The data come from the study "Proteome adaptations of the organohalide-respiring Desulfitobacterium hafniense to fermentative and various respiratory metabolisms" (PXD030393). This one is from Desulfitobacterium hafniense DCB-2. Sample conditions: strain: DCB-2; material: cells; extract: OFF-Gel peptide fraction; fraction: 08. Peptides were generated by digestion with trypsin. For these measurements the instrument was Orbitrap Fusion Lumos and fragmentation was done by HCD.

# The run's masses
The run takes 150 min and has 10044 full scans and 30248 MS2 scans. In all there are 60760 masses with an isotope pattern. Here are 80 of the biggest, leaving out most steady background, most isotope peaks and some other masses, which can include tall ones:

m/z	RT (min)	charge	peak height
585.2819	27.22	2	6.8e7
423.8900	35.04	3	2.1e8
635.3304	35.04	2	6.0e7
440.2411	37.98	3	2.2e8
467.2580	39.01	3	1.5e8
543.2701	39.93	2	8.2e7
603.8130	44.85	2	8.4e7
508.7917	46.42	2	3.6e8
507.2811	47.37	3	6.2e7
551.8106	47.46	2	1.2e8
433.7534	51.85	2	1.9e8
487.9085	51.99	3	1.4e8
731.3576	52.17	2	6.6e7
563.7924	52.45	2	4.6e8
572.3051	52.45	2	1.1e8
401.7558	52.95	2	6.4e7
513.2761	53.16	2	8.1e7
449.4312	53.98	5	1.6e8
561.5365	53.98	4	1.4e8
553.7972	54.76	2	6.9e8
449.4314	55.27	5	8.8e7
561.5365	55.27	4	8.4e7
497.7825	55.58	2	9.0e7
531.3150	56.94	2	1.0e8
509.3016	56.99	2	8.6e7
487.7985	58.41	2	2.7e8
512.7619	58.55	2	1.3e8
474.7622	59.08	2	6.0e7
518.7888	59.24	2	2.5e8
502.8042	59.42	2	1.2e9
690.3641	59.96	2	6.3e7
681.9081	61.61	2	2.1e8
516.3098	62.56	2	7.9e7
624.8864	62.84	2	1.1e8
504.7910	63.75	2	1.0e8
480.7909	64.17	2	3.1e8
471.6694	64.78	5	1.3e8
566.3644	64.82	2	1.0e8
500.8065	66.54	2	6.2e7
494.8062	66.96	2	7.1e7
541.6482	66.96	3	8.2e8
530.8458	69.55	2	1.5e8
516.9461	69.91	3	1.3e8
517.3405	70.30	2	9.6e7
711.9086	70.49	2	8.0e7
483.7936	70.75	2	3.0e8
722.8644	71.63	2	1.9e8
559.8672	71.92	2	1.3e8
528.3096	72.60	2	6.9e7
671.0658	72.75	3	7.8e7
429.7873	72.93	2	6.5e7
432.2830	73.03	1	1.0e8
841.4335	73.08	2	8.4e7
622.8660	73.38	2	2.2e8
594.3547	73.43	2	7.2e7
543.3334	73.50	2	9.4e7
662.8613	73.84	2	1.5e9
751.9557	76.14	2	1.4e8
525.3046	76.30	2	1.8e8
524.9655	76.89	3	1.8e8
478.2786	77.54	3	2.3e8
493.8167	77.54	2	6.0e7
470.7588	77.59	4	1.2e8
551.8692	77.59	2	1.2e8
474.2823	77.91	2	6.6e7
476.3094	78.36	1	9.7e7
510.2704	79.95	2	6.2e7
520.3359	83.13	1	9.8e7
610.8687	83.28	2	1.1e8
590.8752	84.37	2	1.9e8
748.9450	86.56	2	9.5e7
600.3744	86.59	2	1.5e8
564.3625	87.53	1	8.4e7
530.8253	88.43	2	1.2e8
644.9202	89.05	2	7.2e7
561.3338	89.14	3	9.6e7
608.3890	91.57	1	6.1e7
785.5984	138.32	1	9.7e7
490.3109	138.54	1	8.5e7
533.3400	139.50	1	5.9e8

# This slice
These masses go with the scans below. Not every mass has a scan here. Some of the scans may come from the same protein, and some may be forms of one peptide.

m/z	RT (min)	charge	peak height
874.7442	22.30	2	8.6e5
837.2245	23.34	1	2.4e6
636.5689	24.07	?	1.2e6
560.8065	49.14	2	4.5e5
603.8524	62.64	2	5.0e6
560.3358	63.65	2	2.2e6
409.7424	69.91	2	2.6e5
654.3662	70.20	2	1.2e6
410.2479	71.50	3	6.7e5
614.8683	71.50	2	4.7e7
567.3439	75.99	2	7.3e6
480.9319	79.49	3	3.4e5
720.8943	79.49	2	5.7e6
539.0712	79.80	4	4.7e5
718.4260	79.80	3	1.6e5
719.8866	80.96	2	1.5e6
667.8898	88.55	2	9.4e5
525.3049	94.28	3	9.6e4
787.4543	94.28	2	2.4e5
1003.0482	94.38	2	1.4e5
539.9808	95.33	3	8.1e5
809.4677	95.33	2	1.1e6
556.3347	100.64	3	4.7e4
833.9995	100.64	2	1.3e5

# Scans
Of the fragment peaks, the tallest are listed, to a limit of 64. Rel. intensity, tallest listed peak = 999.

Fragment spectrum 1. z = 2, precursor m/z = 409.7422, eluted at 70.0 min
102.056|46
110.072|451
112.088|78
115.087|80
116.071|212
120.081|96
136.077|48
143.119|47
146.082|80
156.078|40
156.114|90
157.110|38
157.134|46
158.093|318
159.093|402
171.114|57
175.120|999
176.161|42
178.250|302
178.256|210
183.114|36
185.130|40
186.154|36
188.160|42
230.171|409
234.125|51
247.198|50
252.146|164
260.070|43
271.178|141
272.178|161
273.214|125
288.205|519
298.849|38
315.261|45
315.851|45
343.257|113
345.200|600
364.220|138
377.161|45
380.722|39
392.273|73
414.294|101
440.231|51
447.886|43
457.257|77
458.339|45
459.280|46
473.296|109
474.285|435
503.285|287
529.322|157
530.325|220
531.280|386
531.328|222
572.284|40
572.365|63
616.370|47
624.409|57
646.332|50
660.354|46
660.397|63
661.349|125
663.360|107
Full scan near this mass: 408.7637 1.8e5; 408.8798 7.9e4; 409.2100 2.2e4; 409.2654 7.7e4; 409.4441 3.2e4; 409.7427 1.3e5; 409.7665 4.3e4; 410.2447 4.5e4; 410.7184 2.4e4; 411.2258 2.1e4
What each peak is: no assignments
Possible peptides: unidentified

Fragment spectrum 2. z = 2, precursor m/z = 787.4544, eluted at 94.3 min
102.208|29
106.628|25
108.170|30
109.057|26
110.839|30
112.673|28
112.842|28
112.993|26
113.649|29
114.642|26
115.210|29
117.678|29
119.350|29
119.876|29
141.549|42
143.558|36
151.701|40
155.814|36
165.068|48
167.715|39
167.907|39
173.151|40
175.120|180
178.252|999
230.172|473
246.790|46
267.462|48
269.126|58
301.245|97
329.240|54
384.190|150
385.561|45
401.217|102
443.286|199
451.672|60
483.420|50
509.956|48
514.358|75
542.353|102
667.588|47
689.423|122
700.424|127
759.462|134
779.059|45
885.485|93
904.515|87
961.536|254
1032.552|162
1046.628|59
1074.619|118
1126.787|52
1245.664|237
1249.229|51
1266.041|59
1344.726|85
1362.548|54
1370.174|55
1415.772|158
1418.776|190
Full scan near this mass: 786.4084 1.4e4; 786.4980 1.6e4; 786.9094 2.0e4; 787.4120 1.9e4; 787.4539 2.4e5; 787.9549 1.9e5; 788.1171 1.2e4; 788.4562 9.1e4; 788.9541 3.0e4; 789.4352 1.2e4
What each peak is: 175.120 y1, 401.217 y3, 885.485 y9, 1032.552 y10, 1245.664 y12, 329.240 b1, 443.286 b2, 542.353 b3, 689.423 b4, 904.515 b7, 961.536 b8, 1074.619 b9, 384.190 y3-NH3, 301.245 a1, 514.358 a3, 1046.628 a9, 230.172 tag ion
Possible peptides:
1. (+229.16)-VNVFGGTGIVPER: 99%
Protein: Ig domain protein group 2 domain protein (Dhaf_1849, B8FQK0)

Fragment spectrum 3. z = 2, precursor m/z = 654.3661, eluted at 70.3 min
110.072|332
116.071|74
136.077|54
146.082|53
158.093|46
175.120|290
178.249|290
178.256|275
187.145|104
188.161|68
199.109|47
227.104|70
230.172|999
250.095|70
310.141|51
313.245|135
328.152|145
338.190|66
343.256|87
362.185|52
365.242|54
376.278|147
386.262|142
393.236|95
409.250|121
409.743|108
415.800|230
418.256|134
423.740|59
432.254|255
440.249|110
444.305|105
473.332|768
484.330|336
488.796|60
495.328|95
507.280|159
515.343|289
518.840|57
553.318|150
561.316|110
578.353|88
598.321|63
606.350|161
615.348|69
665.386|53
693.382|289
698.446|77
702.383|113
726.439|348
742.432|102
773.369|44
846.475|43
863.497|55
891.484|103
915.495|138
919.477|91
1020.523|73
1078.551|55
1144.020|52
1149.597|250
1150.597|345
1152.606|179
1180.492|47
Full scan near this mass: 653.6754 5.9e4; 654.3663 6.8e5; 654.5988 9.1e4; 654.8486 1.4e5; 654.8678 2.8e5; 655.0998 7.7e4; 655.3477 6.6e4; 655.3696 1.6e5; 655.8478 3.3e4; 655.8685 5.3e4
What each peak is: 175.120 y1, 615.348 y5, 702.383 y6, 915.495 y8, 393.236 b1, 507.280 b2, 606.350 b3, 693.382 b4, 919.477 b6, 1020.523 b7, 158.093 y1-NH3, 598.321 y5-NH3, 365.242 a1, 578.353 a3, 665.386 a4, 891.484 a6, 136.077 immonium Y, 230.172 tag ion
Possible peptides:
1. (+229.16)-YNVSPETIR: 99%
Protein: Transcriptional regulator, GntR family (Dhaf_1338, B8G276)

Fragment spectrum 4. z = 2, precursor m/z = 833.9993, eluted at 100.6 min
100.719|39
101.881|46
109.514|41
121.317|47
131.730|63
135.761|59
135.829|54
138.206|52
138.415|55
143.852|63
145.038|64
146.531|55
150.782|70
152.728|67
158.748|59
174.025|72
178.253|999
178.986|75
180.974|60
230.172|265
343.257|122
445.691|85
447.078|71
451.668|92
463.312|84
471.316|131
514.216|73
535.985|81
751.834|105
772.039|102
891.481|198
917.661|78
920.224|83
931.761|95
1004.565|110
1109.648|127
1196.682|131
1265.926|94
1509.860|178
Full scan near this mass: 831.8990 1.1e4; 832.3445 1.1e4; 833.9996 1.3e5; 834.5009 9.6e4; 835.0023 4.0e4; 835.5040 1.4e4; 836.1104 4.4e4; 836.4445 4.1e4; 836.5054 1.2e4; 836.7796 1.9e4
What each peak is: 463.312 y2, 1109.648 y8, 1196.682 y9, 343.257 b1, 471.316 b2, 891.481 b6, 1004.565 b7, 230.172 tag ion
Possible peptides:
1. (+229.16)-LQSFGEISLSK(+229.16): 99%
Protein: ATP-dependent RNA helicase CshA (Dhaf_3118, B8G080)

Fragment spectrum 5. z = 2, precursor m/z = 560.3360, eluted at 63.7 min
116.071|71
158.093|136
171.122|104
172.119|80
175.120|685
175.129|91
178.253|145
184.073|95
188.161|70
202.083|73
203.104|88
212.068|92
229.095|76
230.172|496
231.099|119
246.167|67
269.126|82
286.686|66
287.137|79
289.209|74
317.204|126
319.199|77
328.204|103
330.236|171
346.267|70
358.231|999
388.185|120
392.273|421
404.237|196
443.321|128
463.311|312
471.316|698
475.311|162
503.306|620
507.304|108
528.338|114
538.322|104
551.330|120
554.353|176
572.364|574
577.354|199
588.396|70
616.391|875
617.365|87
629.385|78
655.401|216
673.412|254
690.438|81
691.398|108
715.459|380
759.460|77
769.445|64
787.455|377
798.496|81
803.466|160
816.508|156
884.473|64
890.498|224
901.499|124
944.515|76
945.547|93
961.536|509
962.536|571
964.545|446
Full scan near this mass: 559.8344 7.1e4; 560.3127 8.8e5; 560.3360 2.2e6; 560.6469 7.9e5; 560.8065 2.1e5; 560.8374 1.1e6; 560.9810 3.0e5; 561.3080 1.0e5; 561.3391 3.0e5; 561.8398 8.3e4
What each peak is: 175.120 y1, 617.365 y5, 803.466 y7, 317.204 b1, 404.237 b2, 503.306 b3, 616.391 b4, 715.459 b5, 816.508 b6, 945.547 b7, 158.093 y1-NH3, 287.137 y2-NH3, 388.185 y3-NH3, 798.496 b6-H2O, 289.209 a1, 475.311 a3, 588.396 a4, 551.330 precursor-H2O++, 230.172 tag ion
Possible peptides:
1. (+229.16)-SSVLVTER: 99%
Protein: Transcriptional regulator, GntR family (Dhaf_4635, B8FXN5)

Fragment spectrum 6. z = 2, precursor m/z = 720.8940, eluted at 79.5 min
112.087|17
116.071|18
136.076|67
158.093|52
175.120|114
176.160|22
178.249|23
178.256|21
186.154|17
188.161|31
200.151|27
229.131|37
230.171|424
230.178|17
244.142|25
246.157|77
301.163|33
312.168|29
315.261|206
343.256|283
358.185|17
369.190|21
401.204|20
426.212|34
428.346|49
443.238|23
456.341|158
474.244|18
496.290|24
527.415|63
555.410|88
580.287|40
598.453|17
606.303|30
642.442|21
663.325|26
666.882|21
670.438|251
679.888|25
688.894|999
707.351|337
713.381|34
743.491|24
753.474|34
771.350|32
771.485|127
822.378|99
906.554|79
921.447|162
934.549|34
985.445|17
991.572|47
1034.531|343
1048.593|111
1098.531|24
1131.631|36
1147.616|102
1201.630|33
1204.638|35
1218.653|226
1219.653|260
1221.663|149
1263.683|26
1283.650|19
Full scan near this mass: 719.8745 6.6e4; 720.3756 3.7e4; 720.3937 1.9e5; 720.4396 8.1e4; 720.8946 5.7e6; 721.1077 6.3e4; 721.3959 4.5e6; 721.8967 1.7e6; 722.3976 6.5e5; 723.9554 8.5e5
What each peak is: 175.120 y1, 246.157 y2, 771.350 y7, 985.445 y9, 1098.531 y10, 343.256 b1, 456.341 b2, 555.410 b3, 670.438 b4, 771.485 b5, 934.549 b6, 991.572 b7, 1048.593 b8, 158.093 y1-NH3, 229.131 y2-NH3, 443.238 y5-CH4SO, 606.303 y6-CH4SO, 707.351 y7-CH4SO, 822.378 y8-CH4SO, 921.447 y9-CH4SO, 1034.531 y10-CH4SO, 753.474 b5-H2O, 1131.631 b9-CH4SO, 315.261 a1, 428.346 a2, 527.415 a3, 642.442 a4, 743.491 a5, 906.554 a6, 688.894 precursor-CH4SO++, 112.087 immonium R-NH3, 136.076 immonium Y, 230.171 tag ion
Possible peptides:
1. (+229.16)-IIVDTYGGM(+15.99)AR: 99%
Protein: S-adenosylmethionine synthase (metK, B8FSB9)

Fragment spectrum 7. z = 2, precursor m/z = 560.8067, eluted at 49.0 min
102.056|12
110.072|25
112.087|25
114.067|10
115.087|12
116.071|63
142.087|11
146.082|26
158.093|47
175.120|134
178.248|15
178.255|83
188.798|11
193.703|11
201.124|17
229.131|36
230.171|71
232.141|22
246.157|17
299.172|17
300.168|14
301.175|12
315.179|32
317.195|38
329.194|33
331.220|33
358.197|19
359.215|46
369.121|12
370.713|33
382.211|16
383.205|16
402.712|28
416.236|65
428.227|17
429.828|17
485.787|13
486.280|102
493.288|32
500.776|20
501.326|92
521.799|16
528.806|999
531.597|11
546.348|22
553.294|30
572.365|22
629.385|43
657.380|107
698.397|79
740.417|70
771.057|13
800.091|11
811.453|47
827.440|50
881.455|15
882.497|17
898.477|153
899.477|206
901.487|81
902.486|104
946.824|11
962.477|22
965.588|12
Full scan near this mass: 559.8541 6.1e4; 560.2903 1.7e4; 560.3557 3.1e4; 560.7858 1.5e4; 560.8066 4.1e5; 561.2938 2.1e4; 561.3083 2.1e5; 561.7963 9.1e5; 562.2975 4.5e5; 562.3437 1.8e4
What each peak is: 175.120 y1, 246.157 y2, 317.195 y3, 359.215 b1, 416.236 b2, 657.380 b4, 158.093 y1-NH3, 229.131 y2-NH3, 300.168 y3-NH3, 698.397 y7-CH4SO, 740.417 b5-CH4SO, 811.453 b6-CH4SO, 882.497 b7-CH4SO, 331.220 a1, 501.326 a3, 629.385 a4, 528.806 precursor-CH4SO++, 102.056 immonium E, 112.087 immonium R-NH3, 230.171 tag ion
Possible peptides:
1. (+229.16)-EGIQM(+15.99)AAR: 99%
Protein: 23S rRNA (guanine(745)-N(1))-methyltransferase N-terminal domain-containing protein (Dhaf_0279, B8G0S8)

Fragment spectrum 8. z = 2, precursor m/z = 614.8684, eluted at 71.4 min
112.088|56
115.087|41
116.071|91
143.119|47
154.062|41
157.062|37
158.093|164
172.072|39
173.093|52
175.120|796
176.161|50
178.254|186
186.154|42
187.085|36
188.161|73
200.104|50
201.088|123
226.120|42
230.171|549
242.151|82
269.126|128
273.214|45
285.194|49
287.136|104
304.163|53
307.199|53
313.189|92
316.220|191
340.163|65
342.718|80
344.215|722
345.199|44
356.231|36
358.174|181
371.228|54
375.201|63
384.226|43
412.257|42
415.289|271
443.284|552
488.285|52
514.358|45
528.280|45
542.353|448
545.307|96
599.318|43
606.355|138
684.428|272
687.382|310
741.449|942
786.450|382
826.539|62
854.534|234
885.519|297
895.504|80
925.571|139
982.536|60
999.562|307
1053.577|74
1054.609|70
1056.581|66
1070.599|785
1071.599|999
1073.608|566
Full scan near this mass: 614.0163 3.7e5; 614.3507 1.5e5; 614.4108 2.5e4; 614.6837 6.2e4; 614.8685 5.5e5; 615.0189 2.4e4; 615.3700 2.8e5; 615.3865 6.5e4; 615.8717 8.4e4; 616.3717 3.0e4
What each peak is: 175.120 y1, 304.163 y2, 375.201 y3, 488.285 y4, 545.307 y5, 687.382 y7, 786.450 y8, 885.519 y9, 344.215 b1, 443.284 b2, 542.353 b3, 684.428 b5, 741.449 b6, 854.534 b7, 925.571 b8, 1054.609 b9, 158.093 y1-NH3, 287.136 y2-NH3, 358.174 y3-NH3, 528.280 y5-NH3, 599.318 y6-NH3, 316.220 a1, 415.289 a2, 514.358 a3, 826.539 a7, 606.355 precursor-NH3++, 173.093 internal AE-CO, 200.104 internal AAG, 201.088 internal AE, 242.151 internal VAA, 313.189 internal AAGL, 112.088 immonium R-NH3, 230.171 tag ion
Possible peptides:
1. (+229.16)-NVVAAGLAER: 99%
Protein: S-adenosylmethionine synthase (metK, B8FSB9)

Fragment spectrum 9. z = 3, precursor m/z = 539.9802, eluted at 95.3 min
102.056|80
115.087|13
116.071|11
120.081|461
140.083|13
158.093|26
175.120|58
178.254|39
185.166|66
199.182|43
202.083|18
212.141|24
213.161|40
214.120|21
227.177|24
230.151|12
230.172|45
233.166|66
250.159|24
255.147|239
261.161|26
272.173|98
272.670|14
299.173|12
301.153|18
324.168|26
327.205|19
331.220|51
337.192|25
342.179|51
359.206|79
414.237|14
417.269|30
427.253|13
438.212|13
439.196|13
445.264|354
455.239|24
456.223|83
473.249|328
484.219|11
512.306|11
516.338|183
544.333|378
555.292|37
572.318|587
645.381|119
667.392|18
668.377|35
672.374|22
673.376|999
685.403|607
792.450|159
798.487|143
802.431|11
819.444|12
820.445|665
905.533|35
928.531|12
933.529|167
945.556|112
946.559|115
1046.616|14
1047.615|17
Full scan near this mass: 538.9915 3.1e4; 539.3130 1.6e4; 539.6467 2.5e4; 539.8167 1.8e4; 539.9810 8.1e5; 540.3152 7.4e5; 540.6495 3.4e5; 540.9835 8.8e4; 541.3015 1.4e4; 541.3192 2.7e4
What each peak is: 175.120 y1, 272.173 y2, 359.206 y3, 473.249 y4, 572.318 y5, 685.403 y6, 798.487 y7, 945.556 y8, 331.220 b1, 445.264 b2, 544.333 b3, 673.376 b4, 820.445 b5, 933.529 b6, 1046.616 b7, 158.093 y1-NH3, 255.147 y2-NH3, 342.179 y3-NH3, 455.239 y4-H2O, 456.223 y4-NH3, 555.292 y5-NH3, 667.392 y6-H2O, 668.377 y6-NH3, 928.531 y8-NH3, 427.253 b2-H2O, 802.431 b5-H2O, 417.269 a2, 516.338 a3, 645.381 a4, 792.450 a5, 905.533 a6, 185.166 internal IV-CO, 199.182 internal II-CO, 202.083 internal NS, 213.161 internal IV, 214.120 internal NV, 227.177 internal II, 233.166 internal FI-CO, 261.161 internal FI, 301.153 internal VNS, 327.205 internal IVN, 414.237 internal IVNS, 102.056 immonium E, 120.081 immonium F, 230.172 tag ion, 946.559 y8 iso1, 1047.615 b7 iso1
Possible peptides:
1. (+229.16)-TNVEFIIVNSPR: 99%
Protein: Diaminopimelate epimerase (dapF, B8FSD4)

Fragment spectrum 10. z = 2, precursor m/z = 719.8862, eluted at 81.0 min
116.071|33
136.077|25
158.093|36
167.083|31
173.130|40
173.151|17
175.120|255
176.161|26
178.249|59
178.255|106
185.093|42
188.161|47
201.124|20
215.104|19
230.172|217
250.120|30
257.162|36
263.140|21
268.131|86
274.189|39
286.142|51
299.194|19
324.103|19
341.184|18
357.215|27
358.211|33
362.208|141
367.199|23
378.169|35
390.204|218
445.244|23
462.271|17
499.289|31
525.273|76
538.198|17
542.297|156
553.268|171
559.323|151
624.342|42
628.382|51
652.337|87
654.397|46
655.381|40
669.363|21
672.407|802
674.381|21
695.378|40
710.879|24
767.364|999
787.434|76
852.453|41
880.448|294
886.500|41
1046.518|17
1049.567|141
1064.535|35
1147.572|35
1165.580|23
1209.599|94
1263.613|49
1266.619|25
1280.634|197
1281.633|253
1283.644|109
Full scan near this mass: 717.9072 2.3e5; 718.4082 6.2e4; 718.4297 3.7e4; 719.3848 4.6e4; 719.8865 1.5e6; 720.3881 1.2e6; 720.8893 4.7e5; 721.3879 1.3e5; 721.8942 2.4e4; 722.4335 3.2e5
What each peak is: 175.120 y1, 274.189 y2, 462.271 y4, 559.323 y5, 672.407 y6, 787.434 y7, 886.500 y8, 1049.567 y9, 390.204 b1, 553.268 b2, 652.337 b3, 767.364 b4, 880.448 b5, 1064.535 b7, 1165.580 b8, 158.093 y1-NH3, 257.162 y2-NH3, 358.211 y3-NH3, 445.244 y4-NH3, 542.297 y5-NH3, 654.397 y6-H2O, 655.381 y6-NH3, 1046.518 b7-H2O, 1147.572 b8-H2O, 362.208 a1, 525.273 a2, 624.342 a3, 852.453 a5, 710.879 precursor-H2O++, 167.083 internal PS-H2O, 173.130 internal TV-CO, 185.093 internal PS, 201.124 internal TV, 215.104 internal VD, 263.140 internal YV, 268.131 internal PST-H2O, 286.142 internal PST, 378.169 internal YVD, 136.077 immonium Y, 230.172 tag ion
Possible peptides:
1. (+229.16)-C(+57.02)YVDIPSTVR: 99%
Protein: S-adenosylmethionine synthase (metK, B8FSB9)

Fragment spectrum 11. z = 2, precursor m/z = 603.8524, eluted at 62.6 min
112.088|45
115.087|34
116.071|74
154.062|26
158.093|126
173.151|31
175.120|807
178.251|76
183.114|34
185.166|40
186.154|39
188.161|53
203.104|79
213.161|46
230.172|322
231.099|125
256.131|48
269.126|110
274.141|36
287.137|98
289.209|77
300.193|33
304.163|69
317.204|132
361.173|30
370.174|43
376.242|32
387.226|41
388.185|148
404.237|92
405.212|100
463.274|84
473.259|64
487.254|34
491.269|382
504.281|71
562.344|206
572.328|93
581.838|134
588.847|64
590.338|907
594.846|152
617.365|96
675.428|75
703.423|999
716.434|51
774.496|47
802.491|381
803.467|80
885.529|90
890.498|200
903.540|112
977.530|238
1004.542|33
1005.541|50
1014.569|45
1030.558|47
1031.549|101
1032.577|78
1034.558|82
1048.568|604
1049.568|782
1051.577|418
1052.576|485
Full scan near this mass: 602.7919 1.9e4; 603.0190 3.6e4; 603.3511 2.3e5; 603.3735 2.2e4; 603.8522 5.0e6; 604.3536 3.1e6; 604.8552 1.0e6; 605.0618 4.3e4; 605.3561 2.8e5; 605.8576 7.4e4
Against scan 5, this peptide measures about 87.03 Da heavier. Recurring here: that scan's b1, b2, y1, y5 and y7. Moved by the same mass: scan 5's b3 to 590.338 (b4 here), b4 to 703.423 (b5 here), b5 to 802.491 (b6 here), b6 to 903.540 (b7 here), b7 to 1032.577 (b8 here).
What each peak is: 175.120 y1, 304.163 y2, 405.212 y3, 504.281 y4, 617.365 y5, 716.434 y6, 803.467 y7, 890.498 y8, 317.204 b1, 404.237 b2, 491.269 b3, 590.338 b4, 703.423 b5, 802.491 b6, 903.540 b7, 1032.577 b8, 158.093 y1-NH3, 287.137 y2-NH3, 388.185 y3-NH3, 487.254 y4-NH3, 473.259 b3-H2O, 572.328 b4-H2O, 885.529 b7-H2O, 1014.569 b8-H2O, 289.209 a1, 376.242 a2, 463.274 a3, 562.344 a4, 675.428 a5, 774.496 a6, 594.846 precursor-H2O++, 185.166 internal VL-CO, 203.104 internal TE-CO, 213.161 internal VL, 231.099 internal TE, 256.131 internal SSV-H2O, 274.141 internal SSV, 300.193 internal SVL, 387.226 internal SSVL, 112.088 immonium R-NH3, 230.172 tag ion
Possible peptides:
1. (+229.16)-SSSVLVTER: 99%
Protein: Transcriptional regulator, GntR family (Dhaf_4635, B8FXN5)

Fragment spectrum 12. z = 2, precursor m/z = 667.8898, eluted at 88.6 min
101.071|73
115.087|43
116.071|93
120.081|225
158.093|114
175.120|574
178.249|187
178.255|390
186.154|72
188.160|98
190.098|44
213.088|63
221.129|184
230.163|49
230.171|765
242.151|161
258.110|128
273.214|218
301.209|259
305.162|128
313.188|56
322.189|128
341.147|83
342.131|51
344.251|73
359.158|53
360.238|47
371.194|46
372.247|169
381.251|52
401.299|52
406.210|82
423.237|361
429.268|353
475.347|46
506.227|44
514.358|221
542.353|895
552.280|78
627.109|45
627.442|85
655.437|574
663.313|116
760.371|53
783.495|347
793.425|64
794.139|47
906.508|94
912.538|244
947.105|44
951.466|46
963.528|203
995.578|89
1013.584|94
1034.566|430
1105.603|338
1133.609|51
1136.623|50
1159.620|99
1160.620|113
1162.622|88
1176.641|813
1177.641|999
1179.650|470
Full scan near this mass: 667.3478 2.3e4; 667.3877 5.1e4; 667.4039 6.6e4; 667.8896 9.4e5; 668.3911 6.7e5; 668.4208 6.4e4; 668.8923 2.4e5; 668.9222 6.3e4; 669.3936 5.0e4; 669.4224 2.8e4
What each peak is: 175.120 y1, 322.189 y2, 423.237 y3, 552.280 y4, 793.425 y6, 906.508 y7, 963.528 y8, 1034.566 y9, 301.209 b1, 372.247 b2, 429.268 b3, 542.353 b4, 655.437 b5, 783.495 b6, 912.538 b7, 1013.584 b8, 158.093 y1-NH3, 305.162 y2-NH3, 406.210 y3-NH3, 663.313 y5-NH3, 995.578 b8-H2O, 273.214 a1, 344.251 a2, 514.358 a4, 627.442 a5, 242.151 internal IQ, 258.110 internal QE, 341.147 internal QET-H2O, 359.158 internal QET, 371.194 internal IQE, 506.227 internal QETF, 101.071 immonium Q, 120.081 immonium F, 230.171 tag ion
Possible peptides:
1. (+229.16)-AAGLIQETFR: 99%
Protein: Probable 6-oxopurine nucleoside phosphorylase (Dhaf_3766, B8FRM2)

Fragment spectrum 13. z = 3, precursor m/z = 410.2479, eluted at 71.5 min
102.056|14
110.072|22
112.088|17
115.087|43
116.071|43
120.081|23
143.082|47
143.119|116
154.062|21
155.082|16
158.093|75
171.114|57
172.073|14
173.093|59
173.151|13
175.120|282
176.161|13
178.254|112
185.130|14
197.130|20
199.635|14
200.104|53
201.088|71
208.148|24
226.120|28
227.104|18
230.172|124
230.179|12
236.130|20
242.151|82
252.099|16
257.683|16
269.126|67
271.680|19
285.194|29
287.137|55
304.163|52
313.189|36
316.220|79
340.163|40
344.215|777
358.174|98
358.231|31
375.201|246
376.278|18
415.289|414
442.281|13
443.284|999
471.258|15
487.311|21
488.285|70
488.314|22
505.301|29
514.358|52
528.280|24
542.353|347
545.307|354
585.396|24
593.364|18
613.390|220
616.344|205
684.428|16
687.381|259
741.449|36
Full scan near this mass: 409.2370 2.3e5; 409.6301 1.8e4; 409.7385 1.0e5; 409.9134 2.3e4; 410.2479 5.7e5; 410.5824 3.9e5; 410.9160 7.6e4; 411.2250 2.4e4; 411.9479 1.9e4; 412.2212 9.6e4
The same neutral mass as scan 8, at another charge and at about the same time. The peaks in common include scan 8's b5, b6, y1, y2, y3, y4, y5 and y7.
What each peak is: 175.120 y1, 304.163 y2, 375.201 y3, 488.285 y4, 545.307 y5, 616.344 y6, 687.381 y7, 344.215 b1, 443.284 b2, 542.353 b3, 613.390 b4, 684.428 b5, 741.449 b6, 158.093 y1-NH3, 287.137 y2-NH3, 358.174 y3-NH3, 471.258 y4-NH3, 528.280 y5-NH3, 316.220 a1, 415.289 a2, 514.358 a3, 585.396 a4, 115.087 internal AA-CO, 143.082 internal AA, 143.119 internal VA-CO, 171.114 internal VA, 173.093 internal AE-CO, 185.130 internal LA, 200.104 internal AAG, 201.088 internal AE, 242.151 internal VAA, 313.189 internal AAGL, 102.056 immonium E, 112.088 immonium R-NH3, 230.172 tag ion
Possible peptides:
1. (+229.16)-NVVAAGLAER: 99%
Protein: S-adenosylmethionine synthase (metK, B8FSB9)

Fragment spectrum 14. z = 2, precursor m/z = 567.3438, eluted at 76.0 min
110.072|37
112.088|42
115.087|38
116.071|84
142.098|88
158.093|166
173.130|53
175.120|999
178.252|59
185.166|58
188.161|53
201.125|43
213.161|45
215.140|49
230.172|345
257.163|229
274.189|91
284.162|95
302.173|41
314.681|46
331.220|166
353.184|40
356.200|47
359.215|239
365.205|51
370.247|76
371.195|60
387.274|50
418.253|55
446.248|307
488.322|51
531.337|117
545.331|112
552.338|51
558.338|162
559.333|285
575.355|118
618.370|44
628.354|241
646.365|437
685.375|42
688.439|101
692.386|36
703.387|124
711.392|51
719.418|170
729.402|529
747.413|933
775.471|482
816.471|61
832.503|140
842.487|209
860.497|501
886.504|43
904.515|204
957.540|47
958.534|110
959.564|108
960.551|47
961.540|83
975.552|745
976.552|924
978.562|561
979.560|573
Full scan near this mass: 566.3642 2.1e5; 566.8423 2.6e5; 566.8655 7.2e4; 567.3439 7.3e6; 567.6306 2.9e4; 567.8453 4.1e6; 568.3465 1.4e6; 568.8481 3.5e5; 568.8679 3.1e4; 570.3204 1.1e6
What each peak is: 175.120 y1, 274.189 y2, 387.274 y3, 488.322 y4, 575.355 y5, 688.439 y6, 775.471 y7, 359.215 b1, 446.248 b2, 559.333 b3, 646.365 b4, 747.413 b5, 860.497 b6, 959.564 b7, 158.093 y1-NH3, 257.163 y2-NH3, 370.247 y3-NH3, 628.354 b4-H2O, 729.402 b5-H2O, 842.487 b6-H2O, 331.220 a1, 418.253 a2, 531.337 a3, 618.370 a4, 719.418 a5, 832.503 a6, 558.338 precursor-H2O++, 173.130 internal SI-CO, 185.166 internal LV-CO, 201.125 internal SI, 213.161 internal LV, 215.140 internal TL, 284.162 internal IST-H2O, 302.173 internal IST, 112.088 immonium R-NH3, 230.172 tag ion
Possible peptides:
1. (+229.16)-ESISTLVR: 99%
Protein: Transcriptional regulator, GntR family (Dhaf_4635, B8FXN5)

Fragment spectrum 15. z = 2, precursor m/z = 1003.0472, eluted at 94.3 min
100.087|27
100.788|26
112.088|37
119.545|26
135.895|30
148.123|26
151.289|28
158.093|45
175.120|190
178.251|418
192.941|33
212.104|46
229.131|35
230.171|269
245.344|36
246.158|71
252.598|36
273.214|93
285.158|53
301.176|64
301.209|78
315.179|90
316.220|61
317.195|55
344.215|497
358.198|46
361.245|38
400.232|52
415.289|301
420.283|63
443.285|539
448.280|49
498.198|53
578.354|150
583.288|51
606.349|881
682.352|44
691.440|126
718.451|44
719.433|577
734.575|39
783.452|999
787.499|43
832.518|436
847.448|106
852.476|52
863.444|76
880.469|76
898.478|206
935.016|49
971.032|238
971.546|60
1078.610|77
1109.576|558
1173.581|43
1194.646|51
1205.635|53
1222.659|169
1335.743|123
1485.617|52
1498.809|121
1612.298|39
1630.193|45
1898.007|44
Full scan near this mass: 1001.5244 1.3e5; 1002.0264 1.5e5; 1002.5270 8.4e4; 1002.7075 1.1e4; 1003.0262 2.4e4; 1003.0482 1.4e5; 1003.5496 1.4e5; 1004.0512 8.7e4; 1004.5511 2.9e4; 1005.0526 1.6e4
What each peak is: 175.120 y1, 246.158 y2, 317.195 y3, 847.448 y8, 1173.581 y11, 344.215 b1, 443.285 b2, 606.349 b3, 719.433 b4, 832.518 b5, 158.093 y1-NH3, 229.131 y2-NH3, 400.232 y4-CH4SO, 783.452 y8-CH4SO, 898.478 y9-CH4SO, 1109.576 y11-CH4SO, 1222.659 y12-CH4SO, 1335.743 y13-CH4SO, 1498.809 y14-CH4SO, 316.220 a1, 415.289 a2, 578.354 a3, 691.440 a4, 212.104 internal PN, 285.158 internal GNI, 498.198 internal PNN(+0.98)GN, 112.088 immonium R-NH3, 230.171 tag ion
Possible peptides:
1. (+229.16)-NVYILPNN(+0.98)GNIVM(+15.99)AAR: 80%
2. (+229.16)-NVYILPN(+0.98)NGNIVM(+15.99)AAR: 10%
Protein: Dak phosphatase (Dhaf_3837, B8FS65)

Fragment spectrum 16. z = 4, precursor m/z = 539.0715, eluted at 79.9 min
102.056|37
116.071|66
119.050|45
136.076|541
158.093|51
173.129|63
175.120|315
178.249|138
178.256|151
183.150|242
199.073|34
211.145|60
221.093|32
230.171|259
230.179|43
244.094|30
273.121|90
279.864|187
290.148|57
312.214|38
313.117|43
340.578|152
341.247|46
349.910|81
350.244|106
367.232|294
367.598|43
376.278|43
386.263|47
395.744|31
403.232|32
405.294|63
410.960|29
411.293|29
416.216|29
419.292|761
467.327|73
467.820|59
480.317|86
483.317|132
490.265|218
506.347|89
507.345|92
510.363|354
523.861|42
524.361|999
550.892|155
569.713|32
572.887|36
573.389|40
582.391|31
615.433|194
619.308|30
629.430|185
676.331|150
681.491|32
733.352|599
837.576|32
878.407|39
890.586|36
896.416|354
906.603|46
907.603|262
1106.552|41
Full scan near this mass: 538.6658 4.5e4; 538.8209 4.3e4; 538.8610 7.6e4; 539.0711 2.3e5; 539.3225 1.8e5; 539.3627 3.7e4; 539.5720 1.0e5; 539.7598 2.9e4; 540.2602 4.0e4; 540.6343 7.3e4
What each peak is: 175.120 y1, 290.148 y2, 403.232 y3, 490.265 y4, 619.308 y5, 676.331 y6, 733.352 y7, 896.416 y8, 1106.552 y10, 367.232 b1, 480.317 b2, 837.576 b3, 419.292 b3++, 279.864 b3+++, 467.820 b4++, 312.214 b4+++, 524.361 b5++, 349.910 b5+++, 572.887 b6++, 629.430 b7++, 158.093 y1-NH3, 273.121 y2-NH3, 878.407 y8-H2O, 183.150 internal PL-CO, 211.145 internal PL, 221.093 internal YG, 244.094 internal GGQ(+0.98), 681.491 internal IK(+229.16)PL, 136.076 immonium Y, 230.171 tag ion, 350.244 b5+++ iso1, 573.389 b6++ iso1
Possible peptides:
1. (+229.16)-HIK(+229.16)PLPIYGGQ(+0.98)SIDR: 99%
Protein: ATP-dependent RNA helicase CshA (Dhaf_3118, B8G080)

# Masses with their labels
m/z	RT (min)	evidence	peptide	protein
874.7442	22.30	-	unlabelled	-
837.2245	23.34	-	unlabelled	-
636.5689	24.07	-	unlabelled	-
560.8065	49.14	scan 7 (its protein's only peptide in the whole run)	(+229.16)-EGIQM(+15.99)AAR	23S rRNA (guanine(745)-N(1))-methyltransferase N-terminal domain-containing protein (B8G0S8) (rests on one peptide)
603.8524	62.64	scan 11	(+229.16)-SSSVLVTER	Transcriptional regulator, GntR family (B8FXN5)
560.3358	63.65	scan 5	(+229.16)-SSVLVTER	Transcriptional regulator, GntR family (B8FXN5)
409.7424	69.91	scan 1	unlabelled	-
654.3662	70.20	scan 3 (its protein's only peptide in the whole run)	(+229.16)-YNVSPETIR	Transcriptional regulator, GntR family (B8G276) (rests on one peptide)
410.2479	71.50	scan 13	(+229.16)-NVVAAGLAER	metK
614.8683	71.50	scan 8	(+229.16)-NVVAAGLAER	metK
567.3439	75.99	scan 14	(+229.16)-ESISTLVR	Transcriptional regulator, GntR family (B8FXN5)
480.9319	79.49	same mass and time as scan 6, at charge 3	(+229.16)-IIVDTYGGM(+15.99)AR	metK
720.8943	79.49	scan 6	(+229.16)-IIVDTYGGM(+15.99)AR	metK
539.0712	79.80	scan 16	(+229.16)-HIK(+229.16)PLPIYGGQ(+0.98)SIDR	ATP-dependent RNA helicase CshA (B8G080)
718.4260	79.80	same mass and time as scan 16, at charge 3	(+229.16)-HIK(+229.16)PLPIYGGQ(+0.98)SIDR	ATP-dependent RNA helicase CshA (B8G080)
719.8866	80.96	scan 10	(+229.16)-C(+57.02)YVDIPSTVR	metK
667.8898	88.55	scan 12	(+229.16)-AAGLIQETFR	Probable 6-oxopurine nucleoside phosphorylase (B8FRM2)
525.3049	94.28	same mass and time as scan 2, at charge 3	(+229.16)-VNVFGGTGIVPER	Ig domain protein group 2 domain protein (B8FQK0)
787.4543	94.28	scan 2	(+229.16)-VNVFGGTGIVPER	Ig domain protein group 2 domain protein (B8FQK0)
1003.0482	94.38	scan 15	(+229.16)-NVYILPNN(+0.98)GNIVM(+15.99)AAR (uncertain)	Dak phosphatase (B8FS65)
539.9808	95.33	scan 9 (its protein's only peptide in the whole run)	(+229.16)-TNVEFIIVNSPR	dapF (rests on one peptide)
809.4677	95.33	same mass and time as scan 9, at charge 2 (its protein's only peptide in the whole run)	(+229.16)-TNVEFIIVNSPR	dapF (rests on one peptide)
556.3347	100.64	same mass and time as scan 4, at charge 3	(+229.16)-LQSFGEISLSK(+229.16)	ATP-dependent RNA helicase CshA (B8G080)
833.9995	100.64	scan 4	(+229.16)-LQSFGEISLSK(+229.16)	ATP-dependent RNA helicase CshA (B8G080)

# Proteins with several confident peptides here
- Scans 4 and 16: 2 peptides of ATP-dependent RNA helicase CshA (Dhaf_3118, B8G080). These scans cover residues 6-16 and 103-117 of its 530 residues.
- Scans 5, 11 and 14: 3 peptides of Transcriptional regulator, GntR family (Dhaf_4635, B8FXN5). These scans cover residues 51-58 and 200-208 of its 250 residues.
- Scans 6, 8, 10 and 13: 3 peptides of S-adenosylmethionine synthase (metK, B8FSB9). These scans cover residues 61-70, 258-268 and 296-305 of its 396 residues.